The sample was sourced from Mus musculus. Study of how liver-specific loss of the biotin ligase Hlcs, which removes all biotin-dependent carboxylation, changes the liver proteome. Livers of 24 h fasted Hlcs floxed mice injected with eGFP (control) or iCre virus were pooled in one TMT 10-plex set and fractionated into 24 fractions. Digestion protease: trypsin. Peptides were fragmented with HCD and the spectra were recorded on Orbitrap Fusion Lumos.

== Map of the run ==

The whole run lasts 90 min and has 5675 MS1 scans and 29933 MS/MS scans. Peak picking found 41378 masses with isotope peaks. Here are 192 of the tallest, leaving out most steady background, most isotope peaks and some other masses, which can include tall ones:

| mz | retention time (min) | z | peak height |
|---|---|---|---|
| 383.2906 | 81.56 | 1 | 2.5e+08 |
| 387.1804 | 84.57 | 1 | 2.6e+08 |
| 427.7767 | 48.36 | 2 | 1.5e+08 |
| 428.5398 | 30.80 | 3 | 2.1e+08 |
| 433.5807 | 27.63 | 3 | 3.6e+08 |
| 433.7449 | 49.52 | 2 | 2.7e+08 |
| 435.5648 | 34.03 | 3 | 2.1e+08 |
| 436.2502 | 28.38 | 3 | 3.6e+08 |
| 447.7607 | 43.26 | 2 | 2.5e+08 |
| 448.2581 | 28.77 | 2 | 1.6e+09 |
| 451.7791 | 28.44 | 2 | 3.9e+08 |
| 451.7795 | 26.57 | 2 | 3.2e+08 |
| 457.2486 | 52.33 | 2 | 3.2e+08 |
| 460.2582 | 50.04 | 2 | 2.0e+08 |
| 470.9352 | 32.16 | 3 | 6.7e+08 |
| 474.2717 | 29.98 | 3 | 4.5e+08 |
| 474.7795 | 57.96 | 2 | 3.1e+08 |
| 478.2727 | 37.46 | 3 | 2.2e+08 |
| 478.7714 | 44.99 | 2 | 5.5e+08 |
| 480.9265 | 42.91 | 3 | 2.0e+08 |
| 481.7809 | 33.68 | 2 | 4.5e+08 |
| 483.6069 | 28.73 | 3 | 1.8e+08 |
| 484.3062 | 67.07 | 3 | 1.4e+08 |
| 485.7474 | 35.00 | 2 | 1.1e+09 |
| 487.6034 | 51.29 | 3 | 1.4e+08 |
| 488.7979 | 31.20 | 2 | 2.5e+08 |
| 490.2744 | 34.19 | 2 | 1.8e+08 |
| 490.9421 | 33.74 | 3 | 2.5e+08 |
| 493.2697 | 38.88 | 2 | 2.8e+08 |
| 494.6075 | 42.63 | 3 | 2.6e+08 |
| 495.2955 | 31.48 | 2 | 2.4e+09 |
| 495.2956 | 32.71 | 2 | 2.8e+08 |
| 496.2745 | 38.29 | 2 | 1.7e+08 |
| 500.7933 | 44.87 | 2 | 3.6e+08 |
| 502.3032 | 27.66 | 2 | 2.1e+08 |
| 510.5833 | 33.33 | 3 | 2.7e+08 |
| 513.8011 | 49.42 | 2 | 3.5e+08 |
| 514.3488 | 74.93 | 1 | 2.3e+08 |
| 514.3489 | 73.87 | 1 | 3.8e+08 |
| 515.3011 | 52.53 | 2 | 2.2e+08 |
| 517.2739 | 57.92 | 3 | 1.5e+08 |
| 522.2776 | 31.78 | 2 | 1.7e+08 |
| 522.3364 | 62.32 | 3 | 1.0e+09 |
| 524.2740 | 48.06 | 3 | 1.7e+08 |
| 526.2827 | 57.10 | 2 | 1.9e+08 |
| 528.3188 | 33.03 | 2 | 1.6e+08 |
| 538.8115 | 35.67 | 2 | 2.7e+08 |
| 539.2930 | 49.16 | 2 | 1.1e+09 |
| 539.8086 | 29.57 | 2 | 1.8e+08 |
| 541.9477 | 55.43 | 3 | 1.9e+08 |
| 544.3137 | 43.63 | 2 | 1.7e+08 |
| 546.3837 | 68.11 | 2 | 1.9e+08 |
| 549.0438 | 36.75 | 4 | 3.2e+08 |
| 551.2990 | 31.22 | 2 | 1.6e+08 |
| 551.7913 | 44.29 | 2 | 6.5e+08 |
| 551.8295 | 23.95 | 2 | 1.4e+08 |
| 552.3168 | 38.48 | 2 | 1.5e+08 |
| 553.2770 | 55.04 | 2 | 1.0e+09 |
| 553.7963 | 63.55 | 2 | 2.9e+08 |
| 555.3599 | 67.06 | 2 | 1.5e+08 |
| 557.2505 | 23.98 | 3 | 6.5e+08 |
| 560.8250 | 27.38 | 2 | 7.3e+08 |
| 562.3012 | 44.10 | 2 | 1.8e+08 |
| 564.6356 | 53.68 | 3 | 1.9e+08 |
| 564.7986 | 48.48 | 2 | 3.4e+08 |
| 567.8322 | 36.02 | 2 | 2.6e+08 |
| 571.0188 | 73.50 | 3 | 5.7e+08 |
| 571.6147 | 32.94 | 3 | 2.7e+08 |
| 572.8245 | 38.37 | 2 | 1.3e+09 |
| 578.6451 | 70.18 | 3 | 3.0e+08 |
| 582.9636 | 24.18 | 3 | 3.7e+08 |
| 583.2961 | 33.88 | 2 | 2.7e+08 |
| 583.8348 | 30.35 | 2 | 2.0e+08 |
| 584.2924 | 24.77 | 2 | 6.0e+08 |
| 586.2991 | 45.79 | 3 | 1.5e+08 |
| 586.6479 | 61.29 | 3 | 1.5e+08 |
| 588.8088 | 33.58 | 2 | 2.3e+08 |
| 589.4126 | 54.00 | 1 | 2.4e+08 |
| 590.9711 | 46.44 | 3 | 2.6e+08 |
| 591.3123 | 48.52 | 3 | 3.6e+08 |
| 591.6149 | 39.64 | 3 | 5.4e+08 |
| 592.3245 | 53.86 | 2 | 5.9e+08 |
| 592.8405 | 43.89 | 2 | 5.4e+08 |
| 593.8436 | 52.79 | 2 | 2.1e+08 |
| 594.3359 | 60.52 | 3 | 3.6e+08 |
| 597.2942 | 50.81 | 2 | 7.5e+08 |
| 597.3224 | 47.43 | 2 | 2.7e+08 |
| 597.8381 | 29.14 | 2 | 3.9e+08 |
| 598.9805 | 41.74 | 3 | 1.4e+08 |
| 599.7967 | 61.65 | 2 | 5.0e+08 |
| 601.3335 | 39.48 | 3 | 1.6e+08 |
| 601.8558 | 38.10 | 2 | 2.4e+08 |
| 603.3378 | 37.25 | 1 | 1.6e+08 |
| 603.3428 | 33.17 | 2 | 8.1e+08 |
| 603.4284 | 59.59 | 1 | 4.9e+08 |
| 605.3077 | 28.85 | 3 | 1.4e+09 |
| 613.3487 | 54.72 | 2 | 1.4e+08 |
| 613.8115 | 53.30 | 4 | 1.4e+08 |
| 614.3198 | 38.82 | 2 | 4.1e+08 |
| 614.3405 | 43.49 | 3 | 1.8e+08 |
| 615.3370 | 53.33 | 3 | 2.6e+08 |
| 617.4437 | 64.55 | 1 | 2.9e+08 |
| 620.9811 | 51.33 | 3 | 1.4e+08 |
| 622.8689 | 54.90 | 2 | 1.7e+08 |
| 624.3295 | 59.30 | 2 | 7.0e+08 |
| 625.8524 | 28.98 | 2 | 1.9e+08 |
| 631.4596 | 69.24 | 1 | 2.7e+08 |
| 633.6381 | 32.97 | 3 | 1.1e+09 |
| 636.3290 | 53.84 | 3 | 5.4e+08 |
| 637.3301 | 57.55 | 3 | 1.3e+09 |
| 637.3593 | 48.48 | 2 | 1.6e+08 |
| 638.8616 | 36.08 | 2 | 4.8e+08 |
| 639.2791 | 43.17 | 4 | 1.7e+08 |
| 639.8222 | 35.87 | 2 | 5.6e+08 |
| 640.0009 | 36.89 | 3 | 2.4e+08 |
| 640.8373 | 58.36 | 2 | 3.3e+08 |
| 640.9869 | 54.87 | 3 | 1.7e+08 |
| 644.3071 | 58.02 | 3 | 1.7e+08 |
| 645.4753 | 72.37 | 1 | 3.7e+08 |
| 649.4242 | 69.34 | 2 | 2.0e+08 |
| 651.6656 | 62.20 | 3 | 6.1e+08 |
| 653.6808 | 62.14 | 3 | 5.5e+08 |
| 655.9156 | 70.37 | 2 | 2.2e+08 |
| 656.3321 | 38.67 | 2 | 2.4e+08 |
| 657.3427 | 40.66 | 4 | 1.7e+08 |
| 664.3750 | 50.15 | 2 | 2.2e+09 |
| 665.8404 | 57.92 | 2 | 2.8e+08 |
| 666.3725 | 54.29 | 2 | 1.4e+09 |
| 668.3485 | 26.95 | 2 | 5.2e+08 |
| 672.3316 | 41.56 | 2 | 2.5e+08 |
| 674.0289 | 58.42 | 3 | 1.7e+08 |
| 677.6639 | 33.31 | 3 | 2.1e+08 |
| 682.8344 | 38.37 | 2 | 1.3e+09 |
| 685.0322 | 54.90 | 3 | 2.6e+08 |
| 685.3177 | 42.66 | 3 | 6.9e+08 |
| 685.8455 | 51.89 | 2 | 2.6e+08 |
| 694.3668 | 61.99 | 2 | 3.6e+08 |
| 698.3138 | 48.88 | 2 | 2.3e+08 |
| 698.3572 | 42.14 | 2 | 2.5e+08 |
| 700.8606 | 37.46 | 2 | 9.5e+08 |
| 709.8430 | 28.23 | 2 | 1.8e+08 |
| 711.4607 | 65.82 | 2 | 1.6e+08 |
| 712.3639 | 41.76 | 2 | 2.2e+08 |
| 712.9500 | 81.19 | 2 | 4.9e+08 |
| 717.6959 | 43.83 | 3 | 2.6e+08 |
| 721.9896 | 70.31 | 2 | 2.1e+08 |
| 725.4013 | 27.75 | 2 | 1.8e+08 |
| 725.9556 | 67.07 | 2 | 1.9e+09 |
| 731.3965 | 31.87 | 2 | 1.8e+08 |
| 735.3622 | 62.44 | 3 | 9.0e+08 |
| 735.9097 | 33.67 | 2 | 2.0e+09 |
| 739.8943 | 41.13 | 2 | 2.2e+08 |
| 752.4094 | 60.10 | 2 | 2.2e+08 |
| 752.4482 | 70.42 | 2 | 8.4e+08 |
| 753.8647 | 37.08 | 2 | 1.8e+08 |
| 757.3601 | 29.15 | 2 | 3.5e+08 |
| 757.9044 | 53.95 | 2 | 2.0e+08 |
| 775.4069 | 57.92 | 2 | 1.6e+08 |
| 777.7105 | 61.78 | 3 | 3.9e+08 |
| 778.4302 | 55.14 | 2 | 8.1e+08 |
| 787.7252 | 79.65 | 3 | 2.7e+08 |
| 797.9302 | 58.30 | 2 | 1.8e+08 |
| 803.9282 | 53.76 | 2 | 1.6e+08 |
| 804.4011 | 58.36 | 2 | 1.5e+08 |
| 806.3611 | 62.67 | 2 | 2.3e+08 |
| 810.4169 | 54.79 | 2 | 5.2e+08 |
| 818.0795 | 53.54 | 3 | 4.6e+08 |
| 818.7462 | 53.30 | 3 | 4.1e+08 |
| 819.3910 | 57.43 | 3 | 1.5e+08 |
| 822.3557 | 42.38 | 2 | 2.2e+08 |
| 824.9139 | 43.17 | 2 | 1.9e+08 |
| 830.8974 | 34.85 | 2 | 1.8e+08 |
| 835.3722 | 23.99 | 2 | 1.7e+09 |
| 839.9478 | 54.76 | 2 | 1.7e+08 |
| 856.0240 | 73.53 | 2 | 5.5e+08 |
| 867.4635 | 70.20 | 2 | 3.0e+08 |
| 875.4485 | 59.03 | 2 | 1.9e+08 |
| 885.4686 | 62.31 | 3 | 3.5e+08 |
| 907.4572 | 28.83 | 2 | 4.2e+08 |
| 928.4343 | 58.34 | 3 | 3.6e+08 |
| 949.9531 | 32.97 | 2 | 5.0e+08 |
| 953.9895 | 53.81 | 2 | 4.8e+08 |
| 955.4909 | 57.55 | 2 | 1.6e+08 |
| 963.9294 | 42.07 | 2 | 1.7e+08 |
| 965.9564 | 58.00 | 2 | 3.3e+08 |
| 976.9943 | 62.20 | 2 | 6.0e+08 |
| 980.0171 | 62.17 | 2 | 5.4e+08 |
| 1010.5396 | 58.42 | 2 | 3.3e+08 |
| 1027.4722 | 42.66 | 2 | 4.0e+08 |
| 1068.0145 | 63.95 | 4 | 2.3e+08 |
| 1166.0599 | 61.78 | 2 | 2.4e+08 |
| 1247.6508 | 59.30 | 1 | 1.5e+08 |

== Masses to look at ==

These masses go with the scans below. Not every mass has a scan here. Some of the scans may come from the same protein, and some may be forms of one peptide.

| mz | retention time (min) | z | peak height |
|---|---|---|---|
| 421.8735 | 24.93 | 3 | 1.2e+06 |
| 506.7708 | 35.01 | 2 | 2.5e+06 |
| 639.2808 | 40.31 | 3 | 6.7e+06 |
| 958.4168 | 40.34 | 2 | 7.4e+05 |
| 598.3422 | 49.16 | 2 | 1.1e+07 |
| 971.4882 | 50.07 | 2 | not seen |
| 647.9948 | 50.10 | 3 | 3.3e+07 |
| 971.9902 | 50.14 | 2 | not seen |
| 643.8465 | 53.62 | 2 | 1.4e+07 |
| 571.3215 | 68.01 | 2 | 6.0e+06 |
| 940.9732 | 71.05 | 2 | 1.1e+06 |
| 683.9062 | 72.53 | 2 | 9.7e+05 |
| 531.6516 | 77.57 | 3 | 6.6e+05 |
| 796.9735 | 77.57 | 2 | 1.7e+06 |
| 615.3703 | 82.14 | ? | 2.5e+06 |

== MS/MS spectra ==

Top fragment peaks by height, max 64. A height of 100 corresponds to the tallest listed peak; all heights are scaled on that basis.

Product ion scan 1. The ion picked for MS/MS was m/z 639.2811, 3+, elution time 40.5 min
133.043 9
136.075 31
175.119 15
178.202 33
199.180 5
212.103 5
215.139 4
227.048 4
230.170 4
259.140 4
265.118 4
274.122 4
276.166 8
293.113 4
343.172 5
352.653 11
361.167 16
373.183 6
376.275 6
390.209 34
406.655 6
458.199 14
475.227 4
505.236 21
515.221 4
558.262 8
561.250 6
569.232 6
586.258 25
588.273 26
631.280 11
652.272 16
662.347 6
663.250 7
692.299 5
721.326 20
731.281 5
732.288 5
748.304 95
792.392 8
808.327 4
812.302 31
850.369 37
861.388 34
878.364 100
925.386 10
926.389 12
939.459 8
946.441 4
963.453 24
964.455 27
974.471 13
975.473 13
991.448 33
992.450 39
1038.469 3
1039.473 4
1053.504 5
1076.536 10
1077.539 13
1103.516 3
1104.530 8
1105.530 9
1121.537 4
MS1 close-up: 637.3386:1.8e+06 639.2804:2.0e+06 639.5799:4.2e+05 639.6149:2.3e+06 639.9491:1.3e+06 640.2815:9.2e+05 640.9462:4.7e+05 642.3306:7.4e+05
Best candidate: ADRDQYELLC(cam)M(ox)DNTR, probability 99%
Source protein: Inhibitor of carbonic anhydrase (Inhca, Q9DBD0)
Assigned peaks:
133.043	immonium C(cam)
136.075	immonium Y
175.119	y1
259.140	y2-NH3
276.166	y2
343.172	b3
373.183	y3-NH3
390.209	y3
406.655	y6++
458.199	b4
505.236	y4
515.221	internal DRDQ
558.262	a5
569.232	b5-NH3
586.258	b5
588.273	y5-CH4SO
652.272	y5
732.288	b6-NH3
748.304	y6-CH4SO
812.302	y6
850.369	a7
861.388	y7-CH4SO
878.364	b7
925.386	y7
963.453	a8
964.455	a8 isotope
974.471	y8-CH4SO
975.473	y8-CH4SO isotope
991.448	b8
992.450	b8 isotope
1038.469	y8
1039.473	y8 isotope
1076.536	a9
1077.539	a9 isotope
1103.516	y9-CH4SO
1104.530	b9
1105.530	b9 isotope

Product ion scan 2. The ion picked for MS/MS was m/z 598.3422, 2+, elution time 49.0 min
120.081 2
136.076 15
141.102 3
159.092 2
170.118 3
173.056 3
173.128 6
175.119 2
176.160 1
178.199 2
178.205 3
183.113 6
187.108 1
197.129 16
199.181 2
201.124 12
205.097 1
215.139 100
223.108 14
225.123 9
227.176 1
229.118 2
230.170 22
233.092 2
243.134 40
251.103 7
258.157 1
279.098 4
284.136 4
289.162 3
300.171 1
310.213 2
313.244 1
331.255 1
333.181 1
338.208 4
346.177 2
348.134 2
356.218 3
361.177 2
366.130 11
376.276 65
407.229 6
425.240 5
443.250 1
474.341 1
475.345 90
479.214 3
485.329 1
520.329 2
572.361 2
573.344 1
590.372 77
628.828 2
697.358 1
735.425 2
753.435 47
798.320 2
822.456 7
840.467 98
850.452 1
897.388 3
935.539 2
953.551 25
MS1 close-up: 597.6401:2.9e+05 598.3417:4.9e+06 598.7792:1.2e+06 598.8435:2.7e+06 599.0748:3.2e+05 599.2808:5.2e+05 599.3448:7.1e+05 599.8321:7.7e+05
Best candidate: EIISYDVK(tmt), probability 99%
Source protein: N-acylneuraminate cytidylyltransferase (Cmas, Q99KK2)
Assigned peaks:
136.076	immonium Y
173.128	internal IS-CO
183.113	internal IS-H2O
199.181	internal II-CO
201.124	internal IS
215.139	a2
223.108	internal SY-CO
225.123	b2-H2O
227.176	internal II
230.170	cleaved tag
233.092	internal SY-H2O
243.134	b2
251.103	internal SY
279.098	internal YD
338.208	b3-H2O
356.218	b3
366.130	internal SYD
376.276	y1
425.240	b4-H2O
443.250	b4
475.345	y2
479.214	internal ISYD
572.361	y3-H2O
573.344	y3-NH3
590.372	y3
735.425	y4-H2O
753.435	y4
822.456	y5-H2O
840.467	y5
935.539	y6-H2O
953.551	y6

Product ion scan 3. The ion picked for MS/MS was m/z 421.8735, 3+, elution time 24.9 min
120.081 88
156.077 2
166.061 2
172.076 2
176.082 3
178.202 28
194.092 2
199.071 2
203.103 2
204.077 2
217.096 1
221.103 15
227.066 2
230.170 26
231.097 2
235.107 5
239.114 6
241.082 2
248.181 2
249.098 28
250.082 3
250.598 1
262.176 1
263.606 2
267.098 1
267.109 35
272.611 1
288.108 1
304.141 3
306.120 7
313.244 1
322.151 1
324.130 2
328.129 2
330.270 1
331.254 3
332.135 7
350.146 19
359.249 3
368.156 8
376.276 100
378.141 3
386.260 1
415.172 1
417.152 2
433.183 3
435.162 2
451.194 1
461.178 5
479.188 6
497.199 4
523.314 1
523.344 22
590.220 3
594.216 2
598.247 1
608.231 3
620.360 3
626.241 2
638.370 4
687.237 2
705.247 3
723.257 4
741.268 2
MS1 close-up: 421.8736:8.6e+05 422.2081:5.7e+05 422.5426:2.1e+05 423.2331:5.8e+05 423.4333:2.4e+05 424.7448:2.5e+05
Best candidate: EHTEEDFK(tmt), probability 99%
Source protein: Large ribosomal subunit protein mL48 (Mrpl48, Q8JZS9)
Assigned peaks:
120.081	immonium F
203.103	internal TE-CO
230.170	cleaved tag
231.097	internal TE
239.114	a2
249.098	b2-H2O
262.176	y2++
267.109	b2
350.146	b3-H2O
359.249	y1-NH3
368.156	b3
376.276	y1
479.188	b4-H2O
497.199	b4
523.344	y2
598.247	a5
608.231	b5-H2O
620.360	y3-H2O
626.241	b5
638.370	y3
723.257	b6-H2O
741.268	b6

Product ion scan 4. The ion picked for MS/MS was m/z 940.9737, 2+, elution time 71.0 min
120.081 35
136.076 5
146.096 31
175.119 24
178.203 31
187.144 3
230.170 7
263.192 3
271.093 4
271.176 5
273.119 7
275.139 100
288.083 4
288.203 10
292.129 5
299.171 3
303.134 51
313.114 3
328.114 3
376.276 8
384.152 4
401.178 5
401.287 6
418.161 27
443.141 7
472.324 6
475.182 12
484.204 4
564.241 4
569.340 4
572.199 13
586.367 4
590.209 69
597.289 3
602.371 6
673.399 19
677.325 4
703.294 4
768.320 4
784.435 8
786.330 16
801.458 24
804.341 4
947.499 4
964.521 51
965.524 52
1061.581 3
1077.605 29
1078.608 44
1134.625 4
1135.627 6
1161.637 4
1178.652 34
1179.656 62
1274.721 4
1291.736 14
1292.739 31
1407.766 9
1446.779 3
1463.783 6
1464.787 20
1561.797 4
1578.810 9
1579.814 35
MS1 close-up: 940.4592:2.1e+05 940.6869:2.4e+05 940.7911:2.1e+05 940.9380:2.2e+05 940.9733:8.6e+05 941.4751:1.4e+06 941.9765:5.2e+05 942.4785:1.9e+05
Best candidate: no peptide assigned

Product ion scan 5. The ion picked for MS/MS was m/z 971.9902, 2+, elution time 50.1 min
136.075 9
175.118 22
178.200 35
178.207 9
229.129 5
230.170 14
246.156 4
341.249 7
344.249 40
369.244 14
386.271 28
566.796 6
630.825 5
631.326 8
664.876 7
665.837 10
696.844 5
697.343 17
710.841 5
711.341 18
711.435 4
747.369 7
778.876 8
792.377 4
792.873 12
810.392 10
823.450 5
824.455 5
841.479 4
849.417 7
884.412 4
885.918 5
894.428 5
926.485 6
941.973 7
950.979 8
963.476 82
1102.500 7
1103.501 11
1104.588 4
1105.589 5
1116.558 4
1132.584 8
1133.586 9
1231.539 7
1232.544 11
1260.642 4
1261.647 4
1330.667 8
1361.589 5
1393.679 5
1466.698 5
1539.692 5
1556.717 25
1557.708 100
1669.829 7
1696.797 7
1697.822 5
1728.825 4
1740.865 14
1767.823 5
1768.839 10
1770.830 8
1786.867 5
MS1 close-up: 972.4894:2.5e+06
Best candidate: (tmt)-RPVEEYEQC(cam)YLAR via the M+1 peak, probability 99%
Source protein: Inhibitor of carbonic anhydrase (Inhca, Q9DBD0)
Assigned peaks:
136.075	immonium Y
175.118	y1
229.129	y2-NH3
230.170	cleaved tag
246.156	y2
386.271	b1
566.796	b7++
630.825	b8++
631.326	b8++ isotope
710.841	b9++
711.341	b9++ isotope
711.435	b4
792.377	b10++
792.873	b10++ isotope
810.392	y6
823.450	b5-NH3
824.455	b5-NH3 isotope
1102.500	y8
1103.501	y8 isotope
1104.588	a7
1105.589	a7 isotope
1132.584	b7
1133.586	b7 isotope
1231.539	y9
1232.544	y9 isotope
1260.642	b8
1261.647	b8 isotope
1539.692	y12-NH3
1556.717	y12
1557.708	y12 isotope

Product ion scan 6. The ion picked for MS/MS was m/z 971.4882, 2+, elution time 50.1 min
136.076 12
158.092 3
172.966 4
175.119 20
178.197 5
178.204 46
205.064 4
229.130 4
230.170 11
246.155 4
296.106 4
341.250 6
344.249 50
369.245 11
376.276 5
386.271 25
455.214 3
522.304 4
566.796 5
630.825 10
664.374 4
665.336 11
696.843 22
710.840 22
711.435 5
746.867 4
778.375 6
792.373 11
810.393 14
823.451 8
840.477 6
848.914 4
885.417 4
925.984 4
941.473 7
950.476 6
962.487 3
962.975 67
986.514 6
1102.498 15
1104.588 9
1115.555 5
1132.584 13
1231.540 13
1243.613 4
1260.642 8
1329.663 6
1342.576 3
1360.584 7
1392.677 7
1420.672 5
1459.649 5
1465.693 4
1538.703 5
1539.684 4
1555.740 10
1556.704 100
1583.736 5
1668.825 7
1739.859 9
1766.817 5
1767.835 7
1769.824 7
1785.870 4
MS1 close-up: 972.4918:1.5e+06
Best candidate: (tmt)-RPVEEYEQC(cam)YLAR, probability 99%
Source protein: Inhibitor of carbonic anhydrase (Inhca, Q9DBD0)
Assigned peaks:
136.076	immonium Y
158.092	y1-NH3
175.119	y1
229.130	y2-NH3
230.170	cleaved tag
246.155	y2
386.271	b1
455.214	internal PVEE
522.304	y4
566.796	b7++
630.825	b8++
710.840	b9++
711.435	b4
792.373	b10++
810.393	y6
823.451	b5-NH3
840.477	b5
848.914	b11++
962.487	precursor-H2O++
962.975	precursor-NH3++
986.514	b6-NH3
1102.498	y8
1104.588	a7
1115.555	b7-NH3
1132.584	b7
1231.540	y9
1243.613	b8-NH3
1260.642	b8
1342.576	y10-H2O
1360.584	y10
1392.677	a9
1420.672	b9
1459.649	y11
1538.703	y12-H2O
1539.684	y12-NH3
1555.740	a10
1556.704	y12
1583.736	b10

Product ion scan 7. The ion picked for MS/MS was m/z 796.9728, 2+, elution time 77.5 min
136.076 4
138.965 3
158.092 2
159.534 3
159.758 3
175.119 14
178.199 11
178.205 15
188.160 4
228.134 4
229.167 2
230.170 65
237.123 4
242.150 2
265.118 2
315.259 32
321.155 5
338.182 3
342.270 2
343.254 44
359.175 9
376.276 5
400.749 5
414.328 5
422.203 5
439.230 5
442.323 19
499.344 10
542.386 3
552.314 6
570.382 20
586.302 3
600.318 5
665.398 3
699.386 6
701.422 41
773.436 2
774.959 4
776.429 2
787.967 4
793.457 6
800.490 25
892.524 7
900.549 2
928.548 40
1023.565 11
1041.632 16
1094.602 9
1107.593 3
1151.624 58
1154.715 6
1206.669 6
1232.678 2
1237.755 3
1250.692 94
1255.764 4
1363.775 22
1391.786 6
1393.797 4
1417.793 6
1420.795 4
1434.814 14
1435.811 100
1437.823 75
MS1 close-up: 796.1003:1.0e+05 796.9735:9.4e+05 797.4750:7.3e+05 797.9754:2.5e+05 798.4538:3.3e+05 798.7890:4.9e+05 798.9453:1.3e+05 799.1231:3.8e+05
Best candidate: (tmt)-IVGAMVQIITYR, probability 99%
Source protein: Eosinophil peroxidase (Epx, P49290) (or a close relative)
Assigned peaks:
136.076	immonium Y
158.092	y1-NH3
175.119	y1
228.134	internal VQ
230.170	cleaved tag
237.123	internal TY-CO
242.150	internal QI
265.118	internal TY
315.259	a1
321.155	y2-NH3
338.182	y2
343.254	b1
359.175	internal MVQ
414.328	a2
422.203	y3-NH3
439.230	y3
442.323	b2
499.344	b3
542.386	a4
552.314	y4
570.382	b4
665.398	y5
701.422	b5
776.429	y6-NH3
787.967	precursor-H2O++
793.457	y6
800.490	b6
892.524	y7
900.549	a7
928.548	b7
1023.565	y8
1041.632	b8
1094.602	y9
1151.624	y10
1154.715	b9
1232.678	y11-H2O
1237.755	b10-H2O
1250.692	y11
1255.764	b10

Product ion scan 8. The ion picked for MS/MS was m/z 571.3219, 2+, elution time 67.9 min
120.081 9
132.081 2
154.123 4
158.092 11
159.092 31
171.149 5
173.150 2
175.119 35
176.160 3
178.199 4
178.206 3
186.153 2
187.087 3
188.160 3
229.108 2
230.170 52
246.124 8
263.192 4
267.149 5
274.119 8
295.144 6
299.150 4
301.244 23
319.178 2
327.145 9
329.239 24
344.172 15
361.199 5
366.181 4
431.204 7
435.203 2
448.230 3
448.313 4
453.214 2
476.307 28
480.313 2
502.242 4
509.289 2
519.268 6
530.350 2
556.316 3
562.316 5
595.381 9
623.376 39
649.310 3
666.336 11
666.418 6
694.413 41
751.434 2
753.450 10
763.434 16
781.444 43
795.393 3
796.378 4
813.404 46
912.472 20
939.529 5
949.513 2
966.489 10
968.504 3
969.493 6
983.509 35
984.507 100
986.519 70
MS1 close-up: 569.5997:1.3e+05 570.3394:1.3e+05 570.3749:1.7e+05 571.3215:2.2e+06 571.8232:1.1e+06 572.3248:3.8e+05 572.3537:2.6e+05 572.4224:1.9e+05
Best candidate: (tmt)-VFFASWR, probability 99%
Source protein: Eosinophil peroxidase (Epx, P49290) (or a close relative)
Assigned peaks:
120.081	immonium F
158.092	y1-NH3
159.092	immonium W
175.119	y1
230.170	cleaved tag
246.124	internal SW-CO
267.149	internal FF-CO
274.119	internal SW
295.144	internal FF
301.244	a1
329.239	b1
344.172	y2-NH3
361.199	y2
366.181	internal FFA
431.204	y3-NH3
448.230	y3
448.313	a2
453.214	internal FFAS
476.307	b2
502.242	y4-NH3
519.268	y4
562.316	precursor-H2O++
595.381	a3
623.376	b3
649.310	y5-NH3
666.336	y5
666.418	a4
694.413	b4
753.450	a5
763.434	b5-H2O
781.444	b5
795.393	y6-H2O
796.378	y6-NH3
813.404	y6
949.513	b6-H2O

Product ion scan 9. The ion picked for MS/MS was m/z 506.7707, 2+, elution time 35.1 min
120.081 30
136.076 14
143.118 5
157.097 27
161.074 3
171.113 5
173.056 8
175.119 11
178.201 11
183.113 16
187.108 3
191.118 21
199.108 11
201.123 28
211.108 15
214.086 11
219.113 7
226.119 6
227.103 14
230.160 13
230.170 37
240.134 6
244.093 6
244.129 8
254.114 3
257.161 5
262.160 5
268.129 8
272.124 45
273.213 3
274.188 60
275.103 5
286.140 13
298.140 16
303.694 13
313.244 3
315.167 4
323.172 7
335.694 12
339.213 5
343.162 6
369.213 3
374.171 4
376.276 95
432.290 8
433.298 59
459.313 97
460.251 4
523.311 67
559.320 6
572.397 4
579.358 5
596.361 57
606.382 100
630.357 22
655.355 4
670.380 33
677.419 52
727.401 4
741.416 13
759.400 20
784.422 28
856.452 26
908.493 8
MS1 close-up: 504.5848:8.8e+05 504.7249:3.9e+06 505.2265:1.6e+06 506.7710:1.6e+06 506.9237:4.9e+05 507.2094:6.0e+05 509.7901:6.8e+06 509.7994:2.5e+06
Best candidate: GDVAFM(ox)K(tmt), probability 99%
Source protein: Inhibitor of carbonic anhydrase (Inhca, Q9DBD0)
Assigned peaks:
120.081	immonium F
173.056	b2
230.170	cleaved tag
244.129	a3
254.114	b3-H2O
272.124	b3
286.140	internal DVA
315.167	a4
343.162	b4
376.276	y1
459.313	y2-CH4SO
523.311	y2
606.382	y3-CH4SO
670.380	y3
677.419	y4-CH4SO
741.416	y4

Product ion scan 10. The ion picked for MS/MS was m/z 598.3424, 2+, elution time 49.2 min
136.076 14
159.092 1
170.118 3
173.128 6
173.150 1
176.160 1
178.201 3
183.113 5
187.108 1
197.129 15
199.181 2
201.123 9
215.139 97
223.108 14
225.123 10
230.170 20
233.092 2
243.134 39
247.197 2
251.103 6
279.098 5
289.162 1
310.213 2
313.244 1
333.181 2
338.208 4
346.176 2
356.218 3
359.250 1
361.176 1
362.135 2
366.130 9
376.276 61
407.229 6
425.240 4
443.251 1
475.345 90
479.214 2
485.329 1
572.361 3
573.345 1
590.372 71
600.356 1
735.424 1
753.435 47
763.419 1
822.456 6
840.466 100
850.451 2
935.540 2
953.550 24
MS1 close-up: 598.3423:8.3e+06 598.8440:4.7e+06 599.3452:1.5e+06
The same precursor as scan 2 and at about the same time. Shared peaks include that scan's b3, b4, y1, y2, y3, y4, y5 and y6.
Best candidate: EIISYDVK(tmt), probability 99%
Source protein: N-acylneuraminate cytidylyltransferase (Cmas, Q99KK2)
Assigned peaks:
136.076	immonium Y
173.128	internal IS-CO
183.113	internal IS-H2O
201.123	internal IS
215.139	a2
223.108	internal SY-CO
225.123	b2-H2O
230.170	cleaved tag
233.092	internal SY-H2O
243.134	b2
251.103	internal SY
279.098	internal YD
338.208	b3-H2O
356.218	b3
359.250	y1-NH3
366.130	internal SYD
376.276	y1
425.240	b4-H2O
443.251	b4
475.345	y2
479.214	internal ISYD
572.361	y3-H2O
573.345	y3-NH3
590.372	y3
735.424	y4-H2O
753.435	y4
822.456	y5-H2O
840.466	y5
935.540	y6-H2O
953.550	y6

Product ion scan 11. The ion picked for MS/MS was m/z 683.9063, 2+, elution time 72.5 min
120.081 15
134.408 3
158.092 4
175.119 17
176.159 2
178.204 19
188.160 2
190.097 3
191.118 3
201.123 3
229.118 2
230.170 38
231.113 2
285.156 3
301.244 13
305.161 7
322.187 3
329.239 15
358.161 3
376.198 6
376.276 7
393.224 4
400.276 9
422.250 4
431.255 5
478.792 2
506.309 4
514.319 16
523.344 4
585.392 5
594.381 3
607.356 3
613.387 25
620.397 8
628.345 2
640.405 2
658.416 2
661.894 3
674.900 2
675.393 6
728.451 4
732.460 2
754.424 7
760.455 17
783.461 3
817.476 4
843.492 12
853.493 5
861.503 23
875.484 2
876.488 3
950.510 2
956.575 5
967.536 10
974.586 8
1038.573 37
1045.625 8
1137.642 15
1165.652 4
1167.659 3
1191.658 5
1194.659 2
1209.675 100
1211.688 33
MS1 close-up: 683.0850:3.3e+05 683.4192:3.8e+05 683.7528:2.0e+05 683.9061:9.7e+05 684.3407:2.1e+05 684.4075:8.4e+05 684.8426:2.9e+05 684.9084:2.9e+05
Best candidate: (tmt)-VANVFTLAFR, probability 99%
Source protein: Eosinophil peroxidase (Epx, P49290)
Assigned peaks:
120.081	immonium F
158.092	y1-NH3
175.119	y1
230.170	cleaved tag
285.156	internal ANV
301.244	a1
305.161	y2-NH3
322.187	y2
329.239	b1
376.198	y3-NH3
393.224	y3
400.276	b2
506.309	y4
514.319	b3
585.392	a4
607.356	y5
613.387	b4
674.900	precursor-H2O++
675.393	precursor-NH3++
732.460	a5
754.424	y6
760.455	b5
843.492	b6-H2O
853.493	y7
861.503	b6
950.510	y8-NH3
956.575	b7-H2O
967.536	y8
974.586	b7
1038.573	y9
1045.625	b8

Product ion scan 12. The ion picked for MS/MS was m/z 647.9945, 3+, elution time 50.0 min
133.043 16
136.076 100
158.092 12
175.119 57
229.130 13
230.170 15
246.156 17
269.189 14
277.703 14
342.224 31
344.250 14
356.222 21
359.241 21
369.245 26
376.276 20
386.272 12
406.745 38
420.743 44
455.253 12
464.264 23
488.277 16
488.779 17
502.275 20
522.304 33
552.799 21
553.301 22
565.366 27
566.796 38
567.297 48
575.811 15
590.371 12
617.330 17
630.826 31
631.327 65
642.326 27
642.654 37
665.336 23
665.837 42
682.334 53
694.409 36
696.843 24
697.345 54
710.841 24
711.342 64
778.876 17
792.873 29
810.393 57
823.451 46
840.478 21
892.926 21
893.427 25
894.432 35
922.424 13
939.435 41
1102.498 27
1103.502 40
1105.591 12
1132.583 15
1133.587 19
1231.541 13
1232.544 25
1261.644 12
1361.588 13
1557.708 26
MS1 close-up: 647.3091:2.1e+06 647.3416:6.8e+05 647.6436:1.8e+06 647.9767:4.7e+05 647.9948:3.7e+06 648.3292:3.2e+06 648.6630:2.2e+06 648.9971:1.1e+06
The same neutral mass as scan 6, in a different charge state and at about the same time. The peaks in common include that scan's b8++, b9++, y1, y2, y4, y6, y8 and y9.
Best candidate: (tmt)-RPVEEYEQC(cam)YLAR, probability 99%
Source protein: Inhibitor of carbonic anhydrase (Inhca, Q9DBD0)
Assigned peaks:
133.043	immonium C(cam)
136.076	immonium Y
158.092	y1-NH3
175.119	y1
229.130	y2-NH3
230.170	cleaved tag
246.156	y2
356.222	b4++
359.241	y3
386.272	b1
420.743	b5++
502.275	b6++
522.304	y4
565.366	b3-NH3
566.796	b7++
567.297	b7++ isotope
630.826	b8++
642.326	precursor-NH3+++
642.654	precursor-NH3+++ isotope
682.334	y5
694.409	b4-NH3
710.841	b9++
810.393	y6
823.451	b5-NH3
840.478	b5
939.435	y7
1102.498	y8
1132.583	b7
1133.587	b7 isotope
1231.541	y9

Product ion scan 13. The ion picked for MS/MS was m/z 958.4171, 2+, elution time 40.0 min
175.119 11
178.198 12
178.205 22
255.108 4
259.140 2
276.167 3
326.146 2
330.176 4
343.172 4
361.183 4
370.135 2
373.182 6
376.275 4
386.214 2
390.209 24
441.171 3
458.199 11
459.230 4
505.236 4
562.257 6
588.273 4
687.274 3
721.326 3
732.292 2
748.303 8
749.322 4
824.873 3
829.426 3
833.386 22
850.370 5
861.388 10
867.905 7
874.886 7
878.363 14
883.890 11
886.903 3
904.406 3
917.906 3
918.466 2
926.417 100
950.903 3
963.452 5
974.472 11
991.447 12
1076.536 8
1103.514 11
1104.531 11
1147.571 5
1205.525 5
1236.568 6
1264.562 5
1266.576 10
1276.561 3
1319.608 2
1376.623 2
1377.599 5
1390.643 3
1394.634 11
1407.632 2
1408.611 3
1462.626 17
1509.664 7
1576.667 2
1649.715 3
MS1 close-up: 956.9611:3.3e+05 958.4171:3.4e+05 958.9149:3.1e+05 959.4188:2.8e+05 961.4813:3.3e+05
The same neutral mass as scan 1, in a different charge state and at about the same time. Shared peaks include scan 1's b4, b7, b8, b9, y1, y2, y3 and y4.
Best candidate: ADRDQYELLC(cam)M(ox)DNTR, probability 99%
Source protein: Inhibitor of carbonic anhydrase (Inhca, Q9DBD0)
Assigned peaks:
175.119	y1
259.140	y2-NH3
276.167	y2
326.146	b3-NH3
343.172	b3
373.182	y3-NH3
390.209	y3
441.171	b4-NH3
458.199	b4
505.236	y4
588.273	y5-CH4SO
721.326	a6
732.292	b6-NH3
748.303	y6-CH4SO
749.322	b6
850.370	a7
861.388	y7-CH4SO
878.363	b7
926.417	precursor-CH4SO++
963.452	a8
974.472	y8-CH4SO
991.447	b8
1076.536	a9
1103.514	y9-CH4SO
1104.531	b9
1236.568	a10
1264.562	b10
1266.576	y10-CH4SO
1394.634	y11-CH4SO
1462.626	b12-CH4SO
1509.664	y12-CH4SO
1576.667	b13-CH4SO

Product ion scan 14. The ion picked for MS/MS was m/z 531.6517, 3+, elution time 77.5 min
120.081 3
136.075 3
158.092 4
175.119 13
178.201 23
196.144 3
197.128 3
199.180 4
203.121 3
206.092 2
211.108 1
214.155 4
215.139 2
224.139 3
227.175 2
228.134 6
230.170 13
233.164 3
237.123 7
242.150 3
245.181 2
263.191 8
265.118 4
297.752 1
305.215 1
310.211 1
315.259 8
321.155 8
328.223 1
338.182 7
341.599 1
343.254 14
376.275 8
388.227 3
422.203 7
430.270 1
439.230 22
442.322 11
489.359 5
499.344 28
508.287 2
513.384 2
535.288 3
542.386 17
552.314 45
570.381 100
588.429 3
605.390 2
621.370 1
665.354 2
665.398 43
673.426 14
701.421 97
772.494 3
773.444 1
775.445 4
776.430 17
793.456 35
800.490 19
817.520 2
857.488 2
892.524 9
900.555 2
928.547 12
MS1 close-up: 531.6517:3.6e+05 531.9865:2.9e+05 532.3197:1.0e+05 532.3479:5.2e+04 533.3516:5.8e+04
The same neutral mass as scan 7, in a different charge state and at about the same time. The peaks in common include scan 7's b7, y1, y2, y3, y4, y5, y6 and y7.
Best candidate: (tmt)-IVGAMVQIITYR, probability 99%
Source protein: Eosinophil peroxidase (Epx, P49290) (or a close relative)
Assigned peaks:
136.075	immonium Y
158.092	y1-NH3
175.119	y1
197.128	internal IT-H2O
199.180	internal II-CO
214.155	internal QI-CO
215.139	internal IT
227.175	internal II
228.134	internal VQ
230.170	cleaved tag
237.123	internal TY-CO
242.150	internal QI
265.118	internal TY
310.211	internal IIT-H2O
315.259	a1
321.155	y2-NH3
328.223	internal IIT
338.182	y2
343.254	b1
388.227	y6-H2O++
422.203	y3-NH3
439.230	y3
442.322	b2
499.344	b3
535.288	y4-NH3
542.386	a4
552.314	y4
570.381	b4
665.398	y5
673.426	a5
701.421	b5
772.494	a6
775.445	y6-H2O
776.430	y6-NH3
793.456	y6
800.490	b6
892.524	y7
900.555	a7
928.547	b7

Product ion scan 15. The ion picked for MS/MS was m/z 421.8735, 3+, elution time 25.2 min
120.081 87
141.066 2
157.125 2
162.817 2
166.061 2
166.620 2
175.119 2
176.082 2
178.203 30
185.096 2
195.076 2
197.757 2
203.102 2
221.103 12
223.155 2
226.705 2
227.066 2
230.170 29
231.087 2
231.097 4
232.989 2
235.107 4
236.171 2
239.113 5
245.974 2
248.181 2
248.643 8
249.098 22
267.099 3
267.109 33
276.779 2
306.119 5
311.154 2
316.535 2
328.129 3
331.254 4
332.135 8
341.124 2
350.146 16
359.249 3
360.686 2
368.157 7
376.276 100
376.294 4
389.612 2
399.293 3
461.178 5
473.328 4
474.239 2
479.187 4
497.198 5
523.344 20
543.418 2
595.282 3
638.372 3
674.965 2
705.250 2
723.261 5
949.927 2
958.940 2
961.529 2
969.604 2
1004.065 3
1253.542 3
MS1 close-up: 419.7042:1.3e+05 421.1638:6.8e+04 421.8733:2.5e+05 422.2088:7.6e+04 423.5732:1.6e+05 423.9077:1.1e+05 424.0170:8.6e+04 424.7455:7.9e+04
Same precursor as scan 3 and at about the same time. Shared peaks include scan 3's b2, b3, b4, y1, y2 and y3.
Best candidate: EHTEEDFK(tmt), probability 99%
Source protein: Large ribosomal subunit protein mL48 (Mrpl48, Q8JZS9)
Assigned peaks:
120.081	immonium F
203.102	internal TE-CO
230.170	cleaved tag
231.097	internal TE
239.113	a2
249.098	b2-H2O
267.109	b2
350.146	b3-H2O
359.249	y1-NH3
368.157	b3
376.276	y1
479.187	b4-H2O
497.198	b4
523.344	y2
638.372	y3
723.261	b6-H2O

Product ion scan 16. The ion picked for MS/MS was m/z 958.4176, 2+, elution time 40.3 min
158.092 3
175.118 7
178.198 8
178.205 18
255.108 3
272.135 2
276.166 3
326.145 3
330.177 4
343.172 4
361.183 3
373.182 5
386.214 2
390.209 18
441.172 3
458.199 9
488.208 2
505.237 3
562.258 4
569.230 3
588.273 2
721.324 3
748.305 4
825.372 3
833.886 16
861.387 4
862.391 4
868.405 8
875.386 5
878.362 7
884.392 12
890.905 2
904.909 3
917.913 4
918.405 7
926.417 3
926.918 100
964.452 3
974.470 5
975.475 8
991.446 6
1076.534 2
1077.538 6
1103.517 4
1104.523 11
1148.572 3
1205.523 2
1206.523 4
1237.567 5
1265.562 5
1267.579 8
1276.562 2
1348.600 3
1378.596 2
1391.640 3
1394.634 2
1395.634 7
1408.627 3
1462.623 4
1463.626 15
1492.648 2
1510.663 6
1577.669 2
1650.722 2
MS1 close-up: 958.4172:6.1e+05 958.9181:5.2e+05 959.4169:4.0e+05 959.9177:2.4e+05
Same neutral mass as scan 1, in a different charge state and at about the same time. Recurring here: scan 1's b4, b7, b8, b9, y1, y2, y3 and y4.
Best candidate: ADRDQYELLC(cam)M(ox)DNTR, probability 99%
Source protein: Inhibitor of carbonic anhydrase (Inhca, Q9DBD0)
Assigned peaks:
158.092	y1-NH3
175.118	y1
276.166	y2
326.145	b3-NH3
343.172	b3
373.182	y3-NH3
390.209	y3
441.172	b4-NH3
458.199	b4
488.208	y4-NH3
505.237	y4
569.230	b5-NH3
588.273	y5-CH4SO
748.305	y6-CH4SO
861.387	y7-CH4SO
862.391	y7-CH4SO isotope
878.362	b7
926.417	precursor-CH4SO++
974.470	y8-CH4SO
991.446	b8
1076.534	a9
1103.517	y9-CH4SO
1104.523	b9
1394.634	y11-CH4SO
1462.623	b12-CH4SO

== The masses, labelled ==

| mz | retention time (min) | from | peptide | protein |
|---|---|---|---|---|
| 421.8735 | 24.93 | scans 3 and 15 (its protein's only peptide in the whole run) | EHTEEDFK(tmt) | Mrpl48 (rests on one peptide) |
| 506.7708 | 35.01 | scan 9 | GDVAFM(ox)K(tmt) | Inhca |
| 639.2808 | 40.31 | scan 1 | ADRDQYELLC(cam)M(ox)DNTR | Inhca |
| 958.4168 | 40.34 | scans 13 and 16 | ADRDQYELLC(cam)M(ox)DNTR | Inhca |
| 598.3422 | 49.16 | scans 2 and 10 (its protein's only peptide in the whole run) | EIISYDVK(tmt) | Cmas (rests on one peptide) |
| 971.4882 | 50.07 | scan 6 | (tmt)-RPVEEYEQC(cam)YLAR | Inhca |
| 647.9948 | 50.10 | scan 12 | (tmt)-RPVEEYEQC(cam)YLAR | Inhca |
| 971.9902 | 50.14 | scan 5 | (tmt)-RPVEEYEQC(cam)YLAR via the M+1 peak | Inhca |
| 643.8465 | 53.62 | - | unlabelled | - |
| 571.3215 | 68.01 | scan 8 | (tmt)-VFFASWR | Epx (or a close relative) |
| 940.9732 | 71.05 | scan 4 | unlabelled | - |
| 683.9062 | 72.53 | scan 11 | (tmt)-VANVFTLAFR | Epx |
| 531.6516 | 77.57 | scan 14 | (tmt)-IVGAMVQIITYR | Epx (or a close relative) |
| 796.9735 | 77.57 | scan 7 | (tmt)-IVGAMVQIITYR | Epx (or a close relative) |
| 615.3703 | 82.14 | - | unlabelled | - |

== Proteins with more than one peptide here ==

- Scans 1, 5, 6, 9, 12, 13 and 16: 3 peptides of Inhibitor of carbonic anhydrase (Inhca, Q9DBD0). These scans cover residues 237-264 and 550-556 of its 700 residues.
- Scans 7, 8, 11 and 14: 3 peptides of Eosinophil peroxidase (Epx, P49290). These scans cover residues 422-433, 463-472 and 503-509 of its 716 residues. 2 of the peptides could also come from a close relative.